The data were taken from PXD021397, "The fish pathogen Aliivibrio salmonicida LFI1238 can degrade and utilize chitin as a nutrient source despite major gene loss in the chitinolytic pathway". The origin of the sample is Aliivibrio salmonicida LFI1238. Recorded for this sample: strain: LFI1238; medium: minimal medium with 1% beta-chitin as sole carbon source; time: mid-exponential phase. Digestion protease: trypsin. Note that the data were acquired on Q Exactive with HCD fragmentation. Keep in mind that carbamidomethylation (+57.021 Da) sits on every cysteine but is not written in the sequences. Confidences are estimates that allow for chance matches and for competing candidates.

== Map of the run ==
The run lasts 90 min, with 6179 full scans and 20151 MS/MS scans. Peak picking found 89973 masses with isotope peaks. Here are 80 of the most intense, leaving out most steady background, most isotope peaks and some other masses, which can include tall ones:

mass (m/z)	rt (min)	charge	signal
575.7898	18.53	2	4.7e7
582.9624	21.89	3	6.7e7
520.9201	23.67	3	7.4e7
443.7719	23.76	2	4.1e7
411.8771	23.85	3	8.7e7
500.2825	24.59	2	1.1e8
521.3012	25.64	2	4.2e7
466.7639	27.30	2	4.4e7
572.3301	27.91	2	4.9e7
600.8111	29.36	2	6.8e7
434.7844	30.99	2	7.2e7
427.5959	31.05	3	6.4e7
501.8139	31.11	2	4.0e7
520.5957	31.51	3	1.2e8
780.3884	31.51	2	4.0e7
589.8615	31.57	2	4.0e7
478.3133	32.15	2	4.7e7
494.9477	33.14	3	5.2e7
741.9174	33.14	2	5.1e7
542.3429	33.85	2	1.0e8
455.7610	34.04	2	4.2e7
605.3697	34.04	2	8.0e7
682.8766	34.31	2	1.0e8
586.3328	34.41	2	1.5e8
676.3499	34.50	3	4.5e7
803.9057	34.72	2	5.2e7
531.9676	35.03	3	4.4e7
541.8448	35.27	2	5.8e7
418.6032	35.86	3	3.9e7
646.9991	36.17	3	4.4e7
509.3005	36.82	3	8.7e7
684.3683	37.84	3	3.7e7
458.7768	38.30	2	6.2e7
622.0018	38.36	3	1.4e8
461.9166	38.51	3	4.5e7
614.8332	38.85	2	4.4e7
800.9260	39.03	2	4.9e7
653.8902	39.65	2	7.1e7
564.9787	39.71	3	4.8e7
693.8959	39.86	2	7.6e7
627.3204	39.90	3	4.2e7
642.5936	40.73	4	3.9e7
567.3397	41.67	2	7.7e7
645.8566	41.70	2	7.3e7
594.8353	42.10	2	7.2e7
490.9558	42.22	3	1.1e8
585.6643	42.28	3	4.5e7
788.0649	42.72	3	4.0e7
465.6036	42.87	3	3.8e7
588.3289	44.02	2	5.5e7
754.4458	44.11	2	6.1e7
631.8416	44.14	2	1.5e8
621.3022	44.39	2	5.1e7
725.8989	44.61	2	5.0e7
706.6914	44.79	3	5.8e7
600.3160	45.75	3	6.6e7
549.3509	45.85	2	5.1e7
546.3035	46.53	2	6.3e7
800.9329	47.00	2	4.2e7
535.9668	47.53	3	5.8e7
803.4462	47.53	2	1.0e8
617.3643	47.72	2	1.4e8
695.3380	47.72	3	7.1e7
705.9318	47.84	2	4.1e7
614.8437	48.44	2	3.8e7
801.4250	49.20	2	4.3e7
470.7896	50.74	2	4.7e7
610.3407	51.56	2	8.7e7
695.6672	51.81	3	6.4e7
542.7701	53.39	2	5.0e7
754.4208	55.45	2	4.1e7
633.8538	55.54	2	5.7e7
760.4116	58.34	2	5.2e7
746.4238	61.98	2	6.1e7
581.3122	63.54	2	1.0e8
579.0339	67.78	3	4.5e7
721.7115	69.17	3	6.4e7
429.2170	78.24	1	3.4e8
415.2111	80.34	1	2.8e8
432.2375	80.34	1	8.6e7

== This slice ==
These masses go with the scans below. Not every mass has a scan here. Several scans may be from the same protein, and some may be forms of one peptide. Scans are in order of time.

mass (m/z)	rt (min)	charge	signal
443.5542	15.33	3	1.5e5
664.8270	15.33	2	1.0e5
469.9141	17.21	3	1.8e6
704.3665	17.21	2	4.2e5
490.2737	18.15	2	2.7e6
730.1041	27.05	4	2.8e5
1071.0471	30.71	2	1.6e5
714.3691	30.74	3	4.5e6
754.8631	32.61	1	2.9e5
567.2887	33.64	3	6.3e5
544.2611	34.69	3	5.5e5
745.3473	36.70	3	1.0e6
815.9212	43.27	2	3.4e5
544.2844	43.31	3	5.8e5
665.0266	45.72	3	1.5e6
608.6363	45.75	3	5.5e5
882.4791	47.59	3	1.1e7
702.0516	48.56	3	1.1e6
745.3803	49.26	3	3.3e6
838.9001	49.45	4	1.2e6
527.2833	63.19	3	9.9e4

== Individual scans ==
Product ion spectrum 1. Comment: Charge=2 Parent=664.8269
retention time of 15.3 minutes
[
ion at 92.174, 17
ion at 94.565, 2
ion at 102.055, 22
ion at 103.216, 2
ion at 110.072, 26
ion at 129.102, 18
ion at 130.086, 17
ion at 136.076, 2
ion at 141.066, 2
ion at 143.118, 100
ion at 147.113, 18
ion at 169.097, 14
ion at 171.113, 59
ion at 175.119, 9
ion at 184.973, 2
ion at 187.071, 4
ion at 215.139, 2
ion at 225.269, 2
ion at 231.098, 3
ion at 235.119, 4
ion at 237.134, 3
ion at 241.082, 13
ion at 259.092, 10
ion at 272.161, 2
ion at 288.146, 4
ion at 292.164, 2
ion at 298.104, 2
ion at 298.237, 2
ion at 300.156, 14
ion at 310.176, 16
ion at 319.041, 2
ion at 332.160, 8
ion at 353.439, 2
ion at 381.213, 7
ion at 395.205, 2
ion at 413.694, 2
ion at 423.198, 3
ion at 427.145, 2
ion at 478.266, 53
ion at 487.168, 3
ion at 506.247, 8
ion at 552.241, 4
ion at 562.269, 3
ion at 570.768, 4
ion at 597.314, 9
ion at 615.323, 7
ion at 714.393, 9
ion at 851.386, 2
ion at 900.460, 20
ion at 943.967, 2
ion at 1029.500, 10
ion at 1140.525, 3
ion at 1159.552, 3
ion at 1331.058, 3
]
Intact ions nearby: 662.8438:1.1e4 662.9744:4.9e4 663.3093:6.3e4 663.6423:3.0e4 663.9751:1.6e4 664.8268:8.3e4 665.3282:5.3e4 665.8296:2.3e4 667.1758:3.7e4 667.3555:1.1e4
ID: GLEEGEVHPAYK
Match confidence: firm
Identified fragments: 102.055 (immonium E), 110.072 (immonium H), 129.102 (y1-H2O), 130.086 (y1-NH3), 136.076 (immonium Y), 143.118 (a2), 147.113 (y1), 169.097 (internal-PA), 171.113 (b2), 187.071 (internal-EG), 231.098 (internal-EE-CO), 235.119 (internal-HP), 237.134 (internal-VH), 241.082 (internal-EE-H2O), 259.092 (internal-EE), 272.161 (a3), 292.164 (y2-H2O), 300.156 (b3), 310.176 (y2), 332.160 (internal-PAY), 381.213 (y3), 423.198 (internal-GEVH), 478.266 (y4), 506.247 (y9-H2O²⁺), 570.768 (y10-H2O²⁺), 615.323 (y5), 714.393 (y6), 851.386 (b8), 900.460 (y8), 1029.500 (y9), 1140.525 (y10-H2O)

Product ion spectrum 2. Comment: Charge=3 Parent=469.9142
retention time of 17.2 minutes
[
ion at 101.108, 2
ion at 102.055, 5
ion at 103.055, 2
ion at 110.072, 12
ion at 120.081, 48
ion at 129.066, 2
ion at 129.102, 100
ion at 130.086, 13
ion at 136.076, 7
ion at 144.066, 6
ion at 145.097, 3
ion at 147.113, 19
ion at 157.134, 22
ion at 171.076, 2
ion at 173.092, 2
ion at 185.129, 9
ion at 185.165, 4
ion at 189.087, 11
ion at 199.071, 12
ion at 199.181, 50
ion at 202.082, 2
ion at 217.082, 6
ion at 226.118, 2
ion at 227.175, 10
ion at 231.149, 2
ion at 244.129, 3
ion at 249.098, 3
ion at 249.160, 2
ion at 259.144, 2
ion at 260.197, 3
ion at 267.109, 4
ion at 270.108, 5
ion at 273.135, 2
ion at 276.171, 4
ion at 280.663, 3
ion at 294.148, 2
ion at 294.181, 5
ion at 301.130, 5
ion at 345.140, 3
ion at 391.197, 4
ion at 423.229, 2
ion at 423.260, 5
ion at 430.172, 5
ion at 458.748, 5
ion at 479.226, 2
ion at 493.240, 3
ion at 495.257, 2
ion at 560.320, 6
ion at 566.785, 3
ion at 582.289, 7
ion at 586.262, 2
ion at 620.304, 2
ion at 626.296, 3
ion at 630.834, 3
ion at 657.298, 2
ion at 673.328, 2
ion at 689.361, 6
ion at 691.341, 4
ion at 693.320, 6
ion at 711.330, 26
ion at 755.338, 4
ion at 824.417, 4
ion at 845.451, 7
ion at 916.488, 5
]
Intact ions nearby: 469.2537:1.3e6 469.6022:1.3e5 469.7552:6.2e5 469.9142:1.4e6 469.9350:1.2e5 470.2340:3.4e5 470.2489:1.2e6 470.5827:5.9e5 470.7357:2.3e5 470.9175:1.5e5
ID: FKDTAGVEHYIK
Match confidence: firm
Identified fragments: 101.108 (immonium K), 102.055 (immonium E), 110.072 (immonium H), 120.081 (immonium F), 129.102 (y1-H2O), 130.086 (y1-NH3), 136.076 (immonium Y), 147.113 (y1), 259.144 (b2-NH3), 260.197 (y2), 276.171 (b2), 280.663 (y4²⁺), 345.140 (internal-DTAG), 391.197 (b3), 423.229 (y7²⁺), 423.260 (y3), 430.172 (internal-EHY), 458.748 (y8²⁺), 493.240 (b9²⁺), 560.320 (y4), 566.785 (y10²⁺), 620.304 (b6), 630.834 (y11²⁺), 689.361 (y5), 845.451 (y7), 916.488 (y8)

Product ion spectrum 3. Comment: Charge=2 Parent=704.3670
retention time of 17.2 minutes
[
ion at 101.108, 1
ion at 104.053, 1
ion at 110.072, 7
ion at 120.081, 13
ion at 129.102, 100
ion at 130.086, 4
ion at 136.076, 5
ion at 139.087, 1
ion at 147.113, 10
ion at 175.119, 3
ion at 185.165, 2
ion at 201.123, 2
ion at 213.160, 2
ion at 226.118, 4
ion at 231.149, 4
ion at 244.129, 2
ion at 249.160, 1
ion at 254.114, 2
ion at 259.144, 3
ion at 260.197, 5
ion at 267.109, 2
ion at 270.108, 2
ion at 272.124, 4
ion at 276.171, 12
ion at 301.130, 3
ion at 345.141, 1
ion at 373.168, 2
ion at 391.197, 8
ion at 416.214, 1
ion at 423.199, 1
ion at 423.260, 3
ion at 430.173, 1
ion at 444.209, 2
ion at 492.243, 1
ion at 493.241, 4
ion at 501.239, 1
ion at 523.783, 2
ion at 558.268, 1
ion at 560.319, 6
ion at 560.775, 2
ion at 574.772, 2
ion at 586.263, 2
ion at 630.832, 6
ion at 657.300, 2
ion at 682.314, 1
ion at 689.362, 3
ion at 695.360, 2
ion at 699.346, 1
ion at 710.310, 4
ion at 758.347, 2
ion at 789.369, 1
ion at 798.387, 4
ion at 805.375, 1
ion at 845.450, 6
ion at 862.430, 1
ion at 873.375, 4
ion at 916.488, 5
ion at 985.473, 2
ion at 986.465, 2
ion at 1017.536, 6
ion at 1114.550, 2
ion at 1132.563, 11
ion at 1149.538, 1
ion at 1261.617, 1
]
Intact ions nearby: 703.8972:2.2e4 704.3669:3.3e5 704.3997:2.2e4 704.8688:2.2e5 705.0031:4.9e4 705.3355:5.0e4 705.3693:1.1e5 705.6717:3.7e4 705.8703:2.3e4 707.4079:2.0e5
The same neutral mass as scan 2, at another charge and at about the same time. Recurring here: scan 2's y1, y2, y3, y4, y5, y7, y8 and y11²⁺.
ID: FKDTAGVEHYIK
Match confidence: firm
Identified fragments: 101.108 (immonium K), 110.072 (immonium H), 120.081 (immonium F), 129.102 (y1-H2O), 130.086 (y1-NH3), 136.076 (immonium Y), 147.113 (y1), 244.129 (internal-KD), 259.144 (b2-NH3), 260.197 (y2), 267.109 (internal-EH), 276.171 (b2), 301.130 (internal-HY), 345.141 (internal-DTAG), 391.197 (b3), 416.214 (internal-KDTA), 423.199 (internal-GVEH), 423.260 (y3), 430.173 (internal-EHY), 492.243 (b4), 493.241 (b9²⁺), 558.268 (y10-NH3²⁺), 560.319 (y4), 574.772 (b10²⁺), 630.832 (y11²⁺), 689.362 (y5), 695.360 (prec-H2O²⁺), 845.450 (y7), 916.488 (y8), 985.473 (b9), 1017.536 (y9), 1114.550 (y10-H2O), 1132.563 (y10), 1261.617 (b11)

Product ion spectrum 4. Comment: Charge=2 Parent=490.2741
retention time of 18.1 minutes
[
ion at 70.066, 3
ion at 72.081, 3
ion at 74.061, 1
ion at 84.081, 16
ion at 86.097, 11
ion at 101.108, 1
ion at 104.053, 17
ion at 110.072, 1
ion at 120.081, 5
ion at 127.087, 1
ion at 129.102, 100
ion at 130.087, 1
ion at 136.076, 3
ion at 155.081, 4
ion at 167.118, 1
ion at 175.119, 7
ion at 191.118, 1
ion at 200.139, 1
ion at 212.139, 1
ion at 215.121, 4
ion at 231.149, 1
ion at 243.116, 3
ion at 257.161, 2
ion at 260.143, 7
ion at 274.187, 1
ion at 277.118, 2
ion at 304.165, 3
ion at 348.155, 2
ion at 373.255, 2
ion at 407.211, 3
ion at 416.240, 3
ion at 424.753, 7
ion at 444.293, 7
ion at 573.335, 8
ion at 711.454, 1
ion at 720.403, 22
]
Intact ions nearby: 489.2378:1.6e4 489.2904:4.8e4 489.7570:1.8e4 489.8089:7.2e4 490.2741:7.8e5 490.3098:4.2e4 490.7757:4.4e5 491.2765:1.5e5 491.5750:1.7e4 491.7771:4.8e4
ID: MKFEAVVR
Match confidence: firm
Identified fragments: 72.081 (immonium V), 84.081 (immonium K-NH3), 101.108 (immonium K), 104.053 (immonium M), 120.081 (immonium F), 175.119 (y1), 243.116 (b2-NH3), 257.161 (y2-NH3), 260.143 (b2), 274.187 (y2), 348.155 (internal-FEA), 373.255 (y3), 407.211 (b3), 416.240 (y7-NH3²⁺), 424.753 (y7²⁺), 444.293 (y4), 573.335 (y5), 720.403 (y6)

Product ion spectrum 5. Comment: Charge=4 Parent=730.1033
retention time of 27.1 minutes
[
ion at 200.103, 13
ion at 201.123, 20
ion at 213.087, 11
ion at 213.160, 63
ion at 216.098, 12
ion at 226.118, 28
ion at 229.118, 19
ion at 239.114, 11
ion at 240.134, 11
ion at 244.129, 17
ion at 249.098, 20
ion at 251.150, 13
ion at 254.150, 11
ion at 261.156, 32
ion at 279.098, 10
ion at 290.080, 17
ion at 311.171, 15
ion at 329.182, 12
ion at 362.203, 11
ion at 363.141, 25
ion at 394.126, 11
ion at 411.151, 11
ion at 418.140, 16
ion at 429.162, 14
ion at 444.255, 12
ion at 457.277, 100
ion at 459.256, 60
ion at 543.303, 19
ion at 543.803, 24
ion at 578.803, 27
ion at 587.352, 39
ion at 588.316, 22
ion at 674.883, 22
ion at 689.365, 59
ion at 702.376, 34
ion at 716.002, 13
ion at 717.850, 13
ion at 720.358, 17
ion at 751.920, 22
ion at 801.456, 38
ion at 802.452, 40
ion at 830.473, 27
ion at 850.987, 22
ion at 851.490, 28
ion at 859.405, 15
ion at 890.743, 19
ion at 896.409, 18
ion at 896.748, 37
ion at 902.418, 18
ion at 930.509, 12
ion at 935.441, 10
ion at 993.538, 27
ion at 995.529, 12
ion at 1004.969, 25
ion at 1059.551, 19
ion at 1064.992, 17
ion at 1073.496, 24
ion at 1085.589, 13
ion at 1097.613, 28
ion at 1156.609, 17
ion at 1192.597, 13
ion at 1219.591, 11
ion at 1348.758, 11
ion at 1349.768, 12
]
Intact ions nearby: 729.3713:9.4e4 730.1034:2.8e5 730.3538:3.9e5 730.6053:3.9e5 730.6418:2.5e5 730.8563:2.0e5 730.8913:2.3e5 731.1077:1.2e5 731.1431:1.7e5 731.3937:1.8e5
ID: IVETTDIHTNLMDYDYYKDKPSQK
Match confidence: firm
Identified fragments: 213.160 (b2), 311.171 (internal-TNL-H2O), 329.182 (internal-TNL), 362.203 (y3), 394.126 (internal-DYD), 459.256 (y4), 578.803 (y9²⁺), 587.352 (y5), 702.376 (y6), 716.002 (y17³⁺), 717.850 (y11²⁺), 830.473 (y7), 859.405 (y21³⁺), 902.418 (y22³⁺), 935.441 (y23³⁺), 993.538 (y8), 1004.969 (y16²⁺), 1064.992 (y17-NH3²⁺), 1073.496 (y17²⁺), 1156.609 (y9)
Probable co-eluting peptide: AQKPQPIKVETQPGVVCEQITMPVNK (4+), giving 200.103 (b2), 261.156 (y2), 457.277 (y4), 588.316 (y5), 689.365 (y6), 802.452 (y7), 930.509 (y8), 1059.551 (y9), 1348.758 (b12)

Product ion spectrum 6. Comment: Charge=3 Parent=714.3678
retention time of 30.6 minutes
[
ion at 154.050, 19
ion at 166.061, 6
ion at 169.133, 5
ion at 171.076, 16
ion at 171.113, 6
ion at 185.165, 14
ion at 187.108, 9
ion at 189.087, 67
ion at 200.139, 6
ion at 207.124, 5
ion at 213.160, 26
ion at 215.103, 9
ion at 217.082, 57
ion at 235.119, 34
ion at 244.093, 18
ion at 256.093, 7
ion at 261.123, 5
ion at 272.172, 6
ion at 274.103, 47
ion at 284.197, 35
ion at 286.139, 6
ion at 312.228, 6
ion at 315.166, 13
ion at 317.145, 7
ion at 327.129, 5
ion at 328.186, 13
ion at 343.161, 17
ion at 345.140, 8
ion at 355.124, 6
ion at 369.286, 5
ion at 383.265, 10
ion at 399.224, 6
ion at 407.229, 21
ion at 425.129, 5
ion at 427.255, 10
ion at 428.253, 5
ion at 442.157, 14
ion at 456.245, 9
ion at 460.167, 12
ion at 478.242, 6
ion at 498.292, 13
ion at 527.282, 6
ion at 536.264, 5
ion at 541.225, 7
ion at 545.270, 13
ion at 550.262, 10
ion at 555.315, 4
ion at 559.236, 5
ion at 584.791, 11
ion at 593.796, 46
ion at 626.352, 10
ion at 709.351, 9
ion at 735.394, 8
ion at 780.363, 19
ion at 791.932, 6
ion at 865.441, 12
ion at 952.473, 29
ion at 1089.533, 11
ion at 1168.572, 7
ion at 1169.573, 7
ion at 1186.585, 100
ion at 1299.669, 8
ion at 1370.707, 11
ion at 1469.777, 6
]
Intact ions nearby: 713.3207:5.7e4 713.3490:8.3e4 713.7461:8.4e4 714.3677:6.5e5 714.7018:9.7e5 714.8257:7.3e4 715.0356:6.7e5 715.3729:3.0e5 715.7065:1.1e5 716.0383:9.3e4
ID: SEGADVIVAIPHSGVSTNPYK
Match confidence: firm
Identified fragments: 171.113 (internal-VA), 185.165 (internal-VI-CO), 187.108 (internal-VS), 189.087 (a2), 207.124 (internal-PH-CO), 213.160 (internal-VI), 215.103 (internal-DV), 217.082 (b2), 235.119 (internal-PH), 244.093 (internal-GAD), 256.093 (b3-H2O), 261.123 (internal-PY), 274.103 (b3), 284.197 (internal-IVA), 286.139 (internal-ADV), 312.228 (internal-VIV), 317.145 (a4), 327.129 (b4-H2O), 328.186 (internal-DVI), 343.161 (internal-GADV), 345.140 (b4), 383.265 (internal-VIVA), 399.224 (internal-ADVI), 407.229 (y3), 427.255 (internal-DVIV), 442.157 (b5-H2O), 460.167 (b5), 478.242 (internal-PHSGV), 536.264 (y10-H2O²⁺), 541.225 (b6-H2O), 545.270 (y10²⁺), 559.236 (b6), 584.791 (y11-H2O²⁺), 593.796 (y11²⁺), 709.351 (y6), 735.394 (y14²⁺), 791.932 (y15²⁺), 865.441 (y8), 952.473 (y9), 1089.533 (y10), 1168.572 (y11-H2O), 1169.573 (y11-H2O 13C), 1186.585 (y11), 1299.669 (y12), 1370.707 (y13), 1469.777 (y14)

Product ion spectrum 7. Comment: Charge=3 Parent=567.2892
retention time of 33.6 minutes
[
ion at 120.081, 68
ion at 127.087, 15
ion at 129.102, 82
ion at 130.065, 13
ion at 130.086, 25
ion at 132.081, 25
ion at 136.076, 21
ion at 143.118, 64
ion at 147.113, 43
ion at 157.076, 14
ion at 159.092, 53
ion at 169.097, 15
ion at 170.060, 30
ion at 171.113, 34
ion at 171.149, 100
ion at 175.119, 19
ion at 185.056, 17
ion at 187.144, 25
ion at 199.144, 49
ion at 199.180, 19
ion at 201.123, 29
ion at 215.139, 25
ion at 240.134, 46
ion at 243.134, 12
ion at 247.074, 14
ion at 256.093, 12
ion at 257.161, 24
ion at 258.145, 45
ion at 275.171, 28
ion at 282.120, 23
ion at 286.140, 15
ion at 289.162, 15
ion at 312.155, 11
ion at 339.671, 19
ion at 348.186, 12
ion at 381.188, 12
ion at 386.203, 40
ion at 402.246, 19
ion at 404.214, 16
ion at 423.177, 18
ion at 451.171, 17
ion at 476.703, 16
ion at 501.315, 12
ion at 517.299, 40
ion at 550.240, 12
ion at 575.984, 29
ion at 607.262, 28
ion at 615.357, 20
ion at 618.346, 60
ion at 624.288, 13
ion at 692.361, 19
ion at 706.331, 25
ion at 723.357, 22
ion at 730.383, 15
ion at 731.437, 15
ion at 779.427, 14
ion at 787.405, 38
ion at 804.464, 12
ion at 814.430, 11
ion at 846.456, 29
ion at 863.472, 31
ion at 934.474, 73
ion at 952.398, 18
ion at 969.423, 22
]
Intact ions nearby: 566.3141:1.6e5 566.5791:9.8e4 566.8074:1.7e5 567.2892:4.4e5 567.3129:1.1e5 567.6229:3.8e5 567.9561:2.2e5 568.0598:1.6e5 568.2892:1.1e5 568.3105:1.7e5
ID: WGSHVGVMDLTLEQK
Match confidence: firm
Identified fragments: 129.102 (y1-H2O), 130.086 (y1-NH3), 147.113 (y1), 159.092 (immonium W), 257.161 (y2-H2O), 258.145 (y2-NH3), 275.171 (y2), 282.120 (internal-GSH), 381.188 (internal-GSHV), 386.203 (y3-H2O), 404.214 (y3), 517.299 (y4), 618.346 (y5), 624.288 (b6), 723.357 (b7), 731.437 (y6), 846.456 (y7), 969.423 (b9)

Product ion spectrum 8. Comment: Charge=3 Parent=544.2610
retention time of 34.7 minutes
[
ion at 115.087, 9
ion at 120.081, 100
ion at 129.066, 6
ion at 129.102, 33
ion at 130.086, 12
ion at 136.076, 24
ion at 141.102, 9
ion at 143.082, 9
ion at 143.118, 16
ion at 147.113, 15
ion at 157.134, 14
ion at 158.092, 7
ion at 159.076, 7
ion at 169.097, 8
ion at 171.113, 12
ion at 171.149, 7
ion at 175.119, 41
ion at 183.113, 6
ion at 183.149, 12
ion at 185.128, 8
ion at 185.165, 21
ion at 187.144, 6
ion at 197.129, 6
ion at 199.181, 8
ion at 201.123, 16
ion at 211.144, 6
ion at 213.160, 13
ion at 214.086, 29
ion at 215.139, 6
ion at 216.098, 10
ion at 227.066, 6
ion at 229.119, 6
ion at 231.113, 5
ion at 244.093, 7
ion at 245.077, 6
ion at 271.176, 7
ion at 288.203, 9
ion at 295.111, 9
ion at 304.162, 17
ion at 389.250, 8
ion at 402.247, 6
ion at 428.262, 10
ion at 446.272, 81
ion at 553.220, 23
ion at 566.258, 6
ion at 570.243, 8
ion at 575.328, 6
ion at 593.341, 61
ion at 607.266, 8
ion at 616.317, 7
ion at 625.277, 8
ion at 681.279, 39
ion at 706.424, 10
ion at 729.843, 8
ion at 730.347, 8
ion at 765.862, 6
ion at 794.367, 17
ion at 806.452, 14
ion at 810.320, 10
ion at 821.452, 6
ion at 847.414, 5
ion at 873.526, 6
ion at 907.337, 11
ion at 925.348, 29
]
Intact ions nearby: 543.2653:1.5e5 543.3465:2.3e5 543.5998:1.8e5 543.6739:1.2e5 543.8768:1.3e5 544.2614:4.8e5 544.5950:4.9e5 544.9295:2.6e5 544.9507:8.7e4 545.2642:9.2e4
ID: no peptide assigned

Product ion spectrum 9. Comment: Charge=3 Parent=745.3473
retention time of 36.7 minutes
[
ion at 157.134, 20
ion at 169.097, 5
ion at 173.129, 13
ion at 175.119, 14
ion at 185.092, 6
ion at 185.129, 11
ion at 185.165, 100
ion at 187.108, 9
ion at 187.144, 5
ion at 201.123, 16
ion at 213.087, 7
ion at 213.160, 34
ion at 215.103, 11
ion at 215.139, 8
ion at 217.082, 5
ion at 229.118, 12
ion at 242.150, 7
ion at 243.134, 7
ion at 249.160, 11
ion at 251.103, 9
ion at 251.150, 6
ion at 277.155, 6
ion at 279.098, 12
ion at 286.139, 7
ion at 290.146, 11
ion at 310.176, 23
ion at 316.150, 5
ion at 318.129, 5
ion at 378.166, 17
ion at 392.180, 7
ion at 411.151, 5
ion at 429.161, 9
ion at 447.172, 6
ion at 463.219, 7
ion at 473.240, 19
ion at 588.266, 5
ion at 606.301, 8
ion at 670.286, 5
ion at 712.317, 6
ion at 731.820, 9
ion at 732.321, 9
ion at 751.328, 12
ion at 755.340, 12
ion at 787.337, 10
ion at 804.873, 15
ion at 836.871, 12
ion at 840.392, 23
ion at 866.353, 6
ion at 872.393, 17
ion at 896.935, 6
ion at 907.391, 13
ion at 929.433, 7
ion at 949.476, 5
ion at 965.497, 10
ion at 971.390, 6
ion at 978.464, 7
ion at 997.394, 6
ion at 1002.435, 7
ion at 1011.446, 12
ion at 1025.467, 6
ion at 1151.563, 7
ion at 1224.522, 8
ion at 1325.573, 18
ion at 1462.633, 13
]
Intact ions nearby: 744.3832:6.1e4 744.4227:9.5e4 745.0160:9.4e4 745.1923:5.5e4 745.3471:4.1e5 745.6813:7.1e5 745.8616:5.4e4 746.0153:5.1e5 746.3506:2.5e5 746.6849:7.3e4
Relative to scan 5, this peptide measures about 683.36 Da lighter. The peaks in common include scan 5's b2. Moved by the same mass, divided by the ion's charge: that scan's y8 to 310.176 (y2 here), y9 to 473.240 (y3 here), y17²⁺ to 731.820 (y11²⁺ here).
ID: IVETTDIHTNLMDYDYYK
Match confidence: firm
Identified fragments: 185.165 (a2), 201.123 (internal-VE-CO), 213.160 (b2), 217.082 (internal-TD), 229.118 (internal-VE), 251.103 (internal-DY-CO), 251.150 (internal-IH), 279.098 (internal-DY), 310.176 (y2), 318.129 (internal-TTD), 447.172 (internal-ETTD), 473.240 (y3), 588.266 (y4), 731.820 (y11²⁺), 732.321 (y11²⁺ 13C), 751.328 (y5), 836.871 (y13-H2O²⁺), 866.353 (y6), 872.393 (b15-H2O²⁺), 997.394 (y7), 1002.435 (y16-H2O²⁺), 1011.446 (y16²⁺), 1224.522 (y9), 1325.573 (y10), 1462.633 (y11)

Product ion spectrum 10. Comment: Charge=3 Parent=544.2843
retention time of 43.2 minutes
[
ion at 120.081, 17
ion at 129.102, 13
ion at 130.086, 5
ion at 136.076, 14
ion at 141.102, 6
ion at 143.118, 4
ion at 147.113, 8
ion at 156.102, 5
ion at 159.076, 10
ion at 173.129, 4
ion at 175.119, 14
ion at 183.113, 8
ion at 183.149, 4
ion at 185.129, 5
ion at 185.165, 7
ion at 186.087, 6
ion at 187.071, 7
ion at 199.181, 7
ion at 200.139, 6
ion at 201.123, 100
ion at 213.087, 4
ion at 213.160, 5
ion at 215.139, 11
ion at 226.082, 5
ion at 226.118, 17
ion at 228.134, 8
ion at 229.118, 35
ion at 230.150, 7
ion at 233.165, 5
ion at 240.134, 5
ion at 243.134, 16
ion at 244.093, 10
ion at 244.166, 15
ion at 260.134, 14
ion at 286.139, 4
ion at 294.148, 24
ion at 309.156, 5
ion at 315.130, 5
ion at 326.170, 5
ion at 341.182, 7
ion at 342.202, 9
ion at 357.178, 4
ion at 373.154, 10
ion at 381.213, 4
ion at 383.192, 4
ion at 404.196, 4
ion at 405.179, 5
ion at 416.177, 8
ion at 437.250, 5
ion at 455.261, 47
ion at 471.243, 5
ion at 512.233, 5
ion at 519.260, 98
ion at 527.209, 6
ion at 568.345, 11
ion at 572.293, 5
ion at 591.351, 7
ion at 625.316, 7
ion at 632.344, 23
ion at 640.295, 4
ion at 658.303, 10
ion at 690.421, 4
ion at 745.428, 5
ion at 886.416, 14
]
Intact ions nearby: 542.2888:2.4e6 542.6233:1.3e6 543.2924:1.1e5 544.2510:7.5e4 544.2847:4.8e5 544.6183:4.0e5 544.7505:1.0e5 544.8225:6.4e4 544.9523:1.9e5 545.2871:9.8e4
ID: DIIETANEIIPQM[Oxidation]K
Match confidence: firm
Identified fragments: 129.102 (y1-H2O), 130.086 (y1-NH3), 147.113 (y1), 186.087 (internal-AN), 201.123 (a2), 215.139 (internal-IE-CO), 226.082 (internal-NE-H2O), 226.118 (internal-PQ), 228.134 (y4-CH4SO²⁺), 229.118 (b2), 230.150 (y2-CH4SO), 243.134 (internal-IE), 244.093 (internal-NE), 260.134 (y4²⁺), 294.148 (y2), 315.130 (internal-ANE), 342.202 (b3), 357.178 (internal-NEI), 373.154 (internal-PQM[Oxidation]), 404.196 (y3-H2O), 405.179 (y3-NH3), 416.177 (internal-ETAN), 455.261 (y4-CH4SO), 471.243 (b4), 519.260 (y4), 568.345 (y5-CH4SO), 572.293 (b5), 625.316 (b6-H2O), 632.344 (y5), 745.428 (y6), 886.416 (b8)

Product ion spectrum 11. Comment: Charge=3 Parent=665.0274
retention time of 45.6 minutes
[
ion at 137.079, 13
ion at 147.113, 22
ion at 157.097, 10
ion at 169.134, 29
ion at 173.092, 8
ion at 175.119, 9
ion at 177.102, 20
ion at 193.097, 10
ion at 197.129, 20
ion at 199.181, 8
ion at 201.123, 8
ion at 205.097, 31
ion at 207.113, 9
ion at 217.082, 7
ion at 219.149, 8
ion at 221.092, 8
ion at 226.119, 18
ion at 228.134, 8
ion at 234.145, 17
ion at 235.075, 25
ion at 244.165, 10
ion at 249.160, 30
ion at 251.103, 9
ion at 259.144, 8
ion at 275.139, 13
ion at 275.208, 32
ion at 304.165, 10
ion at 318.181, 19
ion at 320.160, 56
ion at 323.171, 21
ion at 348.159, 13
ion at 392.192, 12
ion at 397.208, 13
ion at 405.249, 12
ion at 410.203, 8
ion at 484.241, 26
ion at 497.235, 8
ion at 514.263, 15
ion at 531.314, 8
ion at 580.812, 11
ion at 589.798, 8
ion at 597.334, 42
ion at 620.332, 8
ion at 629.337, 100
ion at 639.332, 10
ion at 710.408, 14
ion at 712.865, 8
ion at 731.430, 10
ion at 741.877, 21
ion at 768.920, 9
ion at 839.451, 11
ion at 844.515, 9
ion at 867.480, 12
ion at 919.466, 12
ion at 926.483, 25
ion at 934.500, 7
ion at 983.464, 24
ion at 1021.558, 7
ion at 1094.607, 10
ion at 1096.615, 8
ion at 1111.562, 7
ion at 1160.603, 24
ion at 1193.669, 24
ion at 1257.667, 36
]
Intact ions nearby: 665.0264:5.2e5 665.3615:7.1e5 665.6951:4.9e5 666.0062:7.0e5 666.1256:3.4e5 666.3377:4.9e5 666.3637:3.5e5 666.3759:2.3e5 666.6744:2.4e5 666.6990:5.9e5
ID: VGYIGFVPPQIM[Oxidation]VWDKK
Match confidence: good
Identified fragments: 147.113 (y1), 157.097 (b2), 275.208 (y2), 304.165 (internal-GFV), 318.181 (internal-IGF), 320.160 (b3), 323.171 (internal-PPQ), 580.812 (y9²⁺), 597.334 (y10-CH4SO²⁺), 620.332 (y10-H2O²⁺), 629.337 (y10²⁺), 1096.615 (y9-CH4SO), 1160.603 (y9), 1193.669 (y10-CH4SO), 1257.667 (y10)
Probable co-eluting peptide: ATLNNPPQSFSELLSYSK (3+), giving 173.092 (b2), 234.145 (y2), 397.208 (y3), 484.241 (y4), 514.263 (b5), 710.408 (y6), 839.451 (y7), 926.483 (y8)

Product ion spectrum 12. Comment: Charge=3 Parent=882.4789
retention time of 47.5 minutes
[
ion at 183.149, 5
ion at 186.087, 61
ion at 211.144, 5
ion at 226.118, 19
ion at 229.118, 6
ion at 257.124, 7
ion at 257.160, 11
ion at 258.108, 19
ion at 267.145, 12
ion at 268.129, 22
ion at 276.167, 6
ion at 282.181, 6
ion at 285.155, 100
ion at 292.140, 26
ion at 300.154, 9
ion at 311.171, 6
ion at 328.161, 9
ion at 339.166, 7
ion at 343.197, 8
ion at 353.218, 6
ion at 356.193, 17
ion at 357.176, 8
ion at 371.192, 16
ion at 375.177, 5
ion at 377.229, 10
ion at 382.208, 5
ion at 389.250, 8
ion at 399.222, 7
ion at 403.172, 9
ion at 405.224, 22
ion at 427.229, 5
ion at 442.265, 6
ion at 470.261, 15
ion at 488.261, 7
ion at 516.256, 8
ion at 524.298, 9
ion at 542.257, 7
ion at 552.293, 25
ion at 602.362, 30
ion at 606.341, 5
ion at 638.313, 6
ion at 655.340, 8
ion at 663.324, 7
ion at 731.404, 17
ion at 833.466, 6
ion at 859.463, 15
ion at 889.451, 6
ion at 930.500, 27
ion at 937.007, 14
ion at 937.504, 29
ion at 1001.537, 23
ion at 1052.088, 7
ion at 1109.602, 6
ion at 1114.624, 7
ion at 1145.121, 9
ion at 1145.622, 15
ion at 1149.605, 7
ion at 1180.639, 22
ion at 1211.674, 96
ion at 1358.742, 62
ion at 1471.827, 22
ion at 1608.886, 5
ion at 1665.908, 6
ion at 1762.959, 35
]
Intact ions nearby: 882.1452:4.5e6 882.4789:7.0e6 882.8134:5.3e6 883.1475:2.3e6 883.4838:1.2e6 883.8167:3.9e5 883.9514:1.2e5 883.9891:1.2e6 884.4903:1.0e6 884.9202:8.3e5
ID: NAVAADLVQPGHIFPLAAQEGGVLTR with an M+1 precursor
Match confidence: good
Identified fragments: 183.149 (internal-PL-CO), 186.087 (b2), 211.144 (internal-PL), 226.118 (internal-QP), 229.118 (internal-DL), 257.160 (a3), 258.108 (internal-QE), 267.145 (b3-H2O), 268.129 (b3-NH3), 276.167 (y2), 282.181 (internal-PLA), 285.155 (b3), 292.140 (internal-PGH), 300.154 (internal-ADL), 339.166 (b4-NH3), 353.218 (internal-PLAA), 356.193 (b4), 357.176 (internal-VAAD), 371.192 (internal-AADL), 382.208 (internal-VQPG), 389.250 (y3), 399.222 (internal-ADLV), 405.224 (internal-PGHI), 427.229 (b5), 542.257 (b6), 552.293 (internal-PGHIF), 602.362 (y6), 606.341 (y12²⁺), 638.313 (b7-NH3), 655.340 (b7), 731.404 (y7), 859.463 (y8), 930.500 (y9), 937.007 (y18-H2O²⁺), 937.504 (y18-NH3²⁺), 1001.537 (y10), 1052.088 (y20²⁺), 1109.602 (y21²⁺), 1114.624 (y11), 1145.121 (y22²⁺), 1145.622 (y22²⁺ 13C), 1180.639 (y23²⁺), 1211.674 (y12), 1358.742 (y13), 1471.827 (y14), 1608.886 (y15), 1665.908 (y16), 1762.959 (y17)

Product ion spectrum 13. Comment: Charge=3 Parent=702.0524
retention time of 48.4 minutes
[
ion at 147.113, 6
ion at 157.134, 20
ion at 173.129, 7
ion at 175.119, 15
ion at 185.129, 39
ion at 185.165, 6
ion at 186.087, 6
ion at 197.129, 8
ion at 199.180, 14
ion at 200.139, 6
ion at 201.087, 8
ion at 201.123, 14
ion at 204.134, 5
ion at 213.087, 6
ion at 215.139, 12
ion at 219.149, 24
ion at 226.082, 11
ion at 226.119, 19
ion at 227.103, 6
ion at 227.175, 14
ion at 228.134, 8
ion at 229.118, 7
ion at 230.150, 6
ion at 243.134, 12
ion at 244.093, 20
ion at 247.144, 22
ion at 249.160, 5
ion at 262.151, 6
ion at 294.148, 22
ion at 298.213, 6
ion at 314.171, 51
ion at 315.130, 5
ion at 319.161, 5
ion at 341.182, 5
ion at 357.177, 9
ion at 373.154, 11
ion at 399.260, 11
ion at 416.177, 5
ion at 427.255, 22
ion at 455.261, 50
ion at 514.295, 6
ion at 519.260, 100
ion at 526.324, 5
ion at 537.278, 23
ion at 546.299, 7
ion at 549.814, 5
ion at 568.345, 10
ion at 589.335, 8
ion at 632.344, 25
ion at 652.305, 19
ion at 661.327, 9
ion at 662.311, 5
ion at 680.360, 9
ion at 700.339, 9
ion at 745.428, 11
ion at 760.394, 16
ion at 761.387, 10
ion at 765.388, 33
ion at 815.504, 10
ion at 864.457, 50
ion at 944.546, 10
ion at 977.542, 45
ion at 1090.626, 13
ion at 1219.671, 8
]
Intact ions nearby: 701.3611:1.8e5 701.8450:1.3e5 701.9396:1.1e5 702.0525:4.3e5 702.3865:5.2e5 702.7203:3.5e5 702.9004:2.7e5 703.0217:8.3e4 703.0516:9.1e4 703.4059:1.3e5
Compared with scan 10, this peptide measures about 473.30 Da heavier. Shared peaks include that scan's y1, y2, y4, y5 and y6. Moved by the same mass: that scan's b3 to 815.504 (b7 here), b4 to 944.546 (b8 here).
ID: VFVKDIIETANEIIPQM[Oxidation]K
Match confidence: firm
Identified fragments: 147.113 (y1), 219.149 (a2), 230.150 (y2-CH4SO), 247.144 (b2), 294.148 (y2), 315.130 (internal-ANE), 357.177 (internal-NEI), 373.154 (internal-PQM[Oxidation]), 416.177 (internal-ETAN), 455.261 (y4-CH4SO), 514.295 (b9-H2O²⁺), 519.260 (y4), 549.814 (b10-H2O²⁺), 568.345 (y5-CH4SO), 589.335 (b5), 632.344 (y5), 680.360 (b12²⁺), 745.428 (y6), 815.504 (b7), 944.546 (b8)

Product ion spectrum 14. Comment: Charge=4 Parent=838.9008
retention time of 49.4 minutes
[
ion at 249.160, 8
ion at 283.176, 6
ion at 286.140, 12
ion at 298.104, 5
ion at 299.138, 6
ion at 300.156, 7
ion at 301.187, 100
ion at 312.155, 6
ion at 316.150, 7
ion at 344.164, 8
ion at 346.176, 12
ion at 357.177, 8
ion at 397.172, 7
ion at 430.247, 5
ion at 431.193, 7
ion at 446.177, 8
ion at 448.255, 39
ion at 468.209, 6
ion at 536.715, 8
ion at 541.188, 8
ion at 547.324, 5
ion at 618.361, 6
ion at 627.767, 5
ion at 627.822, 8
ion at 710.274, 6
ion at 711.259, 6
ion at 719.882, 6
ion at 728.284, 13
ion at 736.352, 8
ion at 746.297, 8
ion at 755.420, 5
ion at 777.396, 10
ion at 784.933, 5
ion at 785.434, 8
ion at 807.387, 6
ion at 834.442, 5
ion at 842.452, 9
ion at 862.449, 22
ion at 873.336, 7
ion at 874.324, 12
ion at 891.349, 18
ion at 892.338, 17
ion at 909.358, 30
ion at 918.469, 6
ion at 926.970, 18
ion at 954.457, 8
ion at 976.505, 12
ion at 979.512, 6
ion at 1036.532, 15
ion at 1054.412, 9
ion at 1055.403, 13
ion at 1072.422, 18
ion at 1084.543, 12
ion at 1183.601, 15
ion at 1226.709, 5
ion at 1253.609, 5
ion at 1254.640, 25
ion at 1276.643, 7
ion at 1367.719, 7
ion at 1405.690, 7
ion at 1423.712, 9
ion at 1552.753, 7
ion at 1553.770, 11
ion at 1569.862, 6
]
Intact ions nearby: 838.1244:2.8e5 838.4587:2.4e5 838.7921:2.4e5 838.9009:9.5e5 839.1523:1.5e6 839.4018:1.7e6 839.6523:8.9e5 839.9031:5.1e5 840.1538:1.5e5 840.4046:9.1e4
ID: QGEENSTYYLSEVEGIDAIAFGHSHAVFPGK
Match confidence: firm
Identified fragments: 283.176 (y3-H2O), 286.140 (internal-VEG), 298.104 (b3-NH3), 300.156 (internal-EGI), 301.187 (y3), 316.150 (internal-SEV), 357.177 (internal-GIDA), 430.247 (y4-H2O), 448.255 (y4), 541.188 (b5-NH3), 547.324 (y5), 618.361 (y6), 627.822 (y12²⁺), 719.882 (y14²⁺), 728.284 (b7-H2O), 746.297 (b7), 755.420 (y7), 777.396 (y15²⁺), 842.452 (y8), 862.449 (y17²⁺), 891.349 (b8-H2O), 892.338 (b8-NH3), 909.358 (b8), 926.970 (y18²⁺), 976.505 (y19²⁺), 979.512 (y9), 1036.532 (y10), 1054.412 (b9-H2O), 1055.403 (b9-NH3), 1072.422 (b9), 1084.543 (y21²⁺), 1183.601 (y11), 1254.640 (y12), 1367.719 (y13)

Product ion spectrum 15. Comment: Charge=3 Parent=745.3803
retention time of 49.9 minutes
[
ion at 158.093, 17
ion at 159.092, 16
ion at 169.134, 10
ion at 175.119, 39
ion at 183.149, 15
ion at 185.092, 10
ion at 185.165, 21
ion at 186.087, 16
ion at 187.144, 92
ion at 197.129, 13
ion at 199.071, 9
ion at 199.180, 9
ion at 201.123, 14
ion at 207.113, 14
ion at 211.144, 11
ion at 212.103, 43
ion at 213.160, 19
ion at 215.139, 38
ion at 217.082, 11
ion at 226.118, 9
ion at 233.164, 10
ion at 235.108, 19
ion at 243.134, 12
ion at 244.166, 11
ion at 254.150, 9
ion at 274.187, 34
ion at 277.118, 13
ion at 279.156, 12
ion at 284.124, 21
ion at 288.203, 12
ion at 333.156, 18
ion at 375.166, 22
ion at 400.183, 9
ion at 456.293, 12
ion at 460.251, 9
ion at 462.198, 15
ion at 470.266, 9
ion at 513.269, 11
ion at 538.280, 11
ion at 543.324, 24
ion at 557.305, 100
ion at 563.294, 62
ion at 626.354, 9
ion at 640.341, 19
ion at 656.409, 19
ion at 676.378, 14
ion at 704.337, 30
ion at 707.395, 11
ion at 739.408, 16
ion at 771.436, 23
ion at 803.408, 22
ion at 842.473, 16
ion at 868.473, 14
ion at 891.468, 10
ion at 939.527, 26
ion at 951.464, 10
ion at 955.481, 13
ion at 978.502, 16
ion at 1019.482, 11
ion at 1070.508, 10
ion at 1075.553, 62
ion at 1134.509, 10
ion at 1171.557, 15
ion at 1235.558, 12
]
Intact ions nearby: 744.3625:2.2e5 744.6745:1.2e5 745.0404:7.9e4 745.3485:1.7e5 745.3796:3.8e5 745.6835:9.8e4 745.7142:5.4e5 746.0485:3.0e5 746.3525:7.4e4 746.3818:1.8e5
ID: NAFELPLPNYPSSQIPQYR
Match confidence: firm
Identified fragments: 158.093 (a2), 175.119 (y1), 186.087 (b2), 333.156 (b3), 375.166 (internal-PNY), 400.183 (internal-PSSQ), 462.198 (b4), 513.269 (internal-PSSQI), 538.280 (y9²⁺), 563.294 (y4), 676.378 (y5), 891.468 (y7), 978.502 (y8), 1075.553 (y9)
Probable co-eluting peptide: TITGASLLELTDSEVM[Oxidation]PGEVR (3+), giving 215.139 (b2), 274.187 (y2), 460.251 (y4), 557.305 (y5), 704.337 (y6), 803.408 (y7), 1019.482 (y9), 1134.509 (y10), 1235.558 (y11)

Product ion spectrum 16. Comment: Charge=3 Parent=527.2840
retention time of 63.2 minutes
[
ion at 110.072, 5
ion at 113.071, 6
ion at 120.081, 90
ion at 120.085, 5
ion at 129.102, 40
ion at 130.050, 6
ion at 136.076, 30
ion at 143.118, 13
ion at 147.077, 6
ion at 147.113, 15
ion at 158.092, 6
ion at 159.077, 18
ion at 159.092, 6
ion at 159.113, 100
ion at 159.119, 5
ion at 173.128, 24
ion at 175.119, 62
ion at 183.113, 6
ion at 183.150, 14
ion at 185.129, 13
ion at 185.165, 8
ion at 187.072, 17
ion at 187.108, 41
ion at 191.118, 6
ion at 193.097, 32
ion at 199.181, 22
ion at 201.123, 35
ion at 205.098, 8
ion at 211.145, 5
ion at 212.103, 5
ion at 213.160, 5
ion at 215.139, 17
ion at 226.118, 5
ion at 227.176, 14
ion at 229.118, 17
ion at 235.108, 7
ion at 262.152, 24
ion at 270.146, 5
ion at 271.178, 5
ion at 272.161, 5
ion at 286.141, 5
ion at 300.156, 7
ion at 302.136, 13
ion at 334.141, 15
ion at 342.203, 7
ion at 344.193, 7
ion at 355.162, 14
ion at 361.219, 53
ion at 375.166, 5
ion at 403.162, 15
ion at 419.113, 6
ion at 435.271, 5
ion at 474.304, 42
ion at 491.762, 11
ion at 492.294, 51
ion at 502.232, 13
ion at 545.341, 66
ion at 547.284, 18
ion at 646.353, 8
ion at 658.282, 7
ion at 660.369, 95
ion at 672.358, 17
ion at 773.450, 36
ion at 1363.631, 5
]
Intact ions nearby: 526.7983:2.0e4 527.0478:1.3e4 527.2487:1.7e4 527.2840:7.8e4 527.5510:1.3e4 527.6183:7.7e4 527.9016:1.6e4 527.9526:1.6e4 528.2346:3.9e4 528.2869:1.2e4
ID: SVDAFSSLLDAISVR
Match confidence: firm
Identified fragments: 120.081 (immonium F), 158.092 (y1-NH3), 159.077 (internal-DA-CO), 159.113 (a2), 173.128 (internal-SL-CO), 175.119 (y1), 183.113 (internal-SL-H2O), 185.129 (internal-AI), 187.072 (internal-DA), 187.108 (b2), 199.181 (internal-LL-CO), 201.123 (internal-SL), 227.176 (internal-LL), 229.118 (internal-LD), 235.108 (internal-FS), 272.161 (internal-AIS), 286.141 (internal-VDA), 300.156 (internal-LDA), 302.136 (b3), 334.141 (internal-DAF), 342.203 (internal-LLD), 344.193 (y3-NH3), 355.162 (b4-H2O), 361.219 (y3), 474.304 (y4), 502.232 (b5-H2O), 545.341 (y5), 660.369 (y6), 773.450 (y7)

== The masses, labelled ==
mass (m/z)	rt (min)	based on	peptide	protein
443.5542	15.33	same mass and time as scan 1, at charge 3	GLEEGEVHPAYK	cpdB
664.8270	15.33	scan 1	GLEEGEVHPAYK	cpdB
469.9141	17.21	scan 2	FKDTAGVEHYIK	cpdB
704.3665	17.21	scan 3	FKDTAGVEHYIK	cpdB
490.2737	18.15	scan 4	MKFEAVVR	rplY
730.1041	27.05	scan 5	IVETTDIHTNLMDYDYYKDKPSQK	cpdB
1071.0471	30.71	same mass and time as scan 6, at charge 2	SEGADVIVAIPHSGVSTNPYK	cpdB
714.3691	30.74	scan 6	SEGADVIVAIPHSGVSTNPYK	cpdB
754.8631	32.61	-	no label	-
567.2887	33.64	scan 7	WGSHVGVMDLTLEQK	cpdB
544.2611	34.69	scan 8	no label	-
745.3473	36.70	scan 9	IVETTDIHTNLMDYDYYK	cpdB
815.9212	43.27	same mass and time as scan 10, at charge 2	DIIETANEIIPQM[Oxidation]K	cpdB
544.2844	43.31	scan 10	DIIETANEIIPQM[Oxidation]K	cpdB
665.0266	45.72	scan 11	VGYIGFVPPQIM[Oxidation]VWDKK	cpdB
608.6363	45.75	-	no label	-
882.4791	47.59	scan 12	NAVAADLVQPGHIFPLAAQEGGVLTR with an M+1 precursor	ribBA
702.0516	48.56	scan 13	VFVKDIIETANEIIPQM[Oxidation]K	cpdB
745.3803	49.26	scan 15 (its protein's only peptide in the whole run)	NAFELPLPNYPSSQIPQYR	DUF2971 domain-containing protein (B6ENY0) (rests on one peptide)
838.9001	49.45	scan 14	QGEENSTYYLSEVEGIDAIAFGHSHAVFPGK	cpdB
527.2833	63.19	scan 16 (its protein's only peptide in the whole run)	SVDAFSSLLDAISVR	nspC (rests on one peptide)

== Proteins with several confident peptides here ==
- Scans 1, 2, 3, 5, 6, 7, 9, 10, 11, 13 and 14: 10 peptides of 2',3'-cyclic-nucleotide 2'-phosphodiesterase/3'-nucleotidase (cpdB, B6ELP1). These scans cover residues 39-62, 104-115, 175-203, 209-278 and 304-318 of its 660 residues.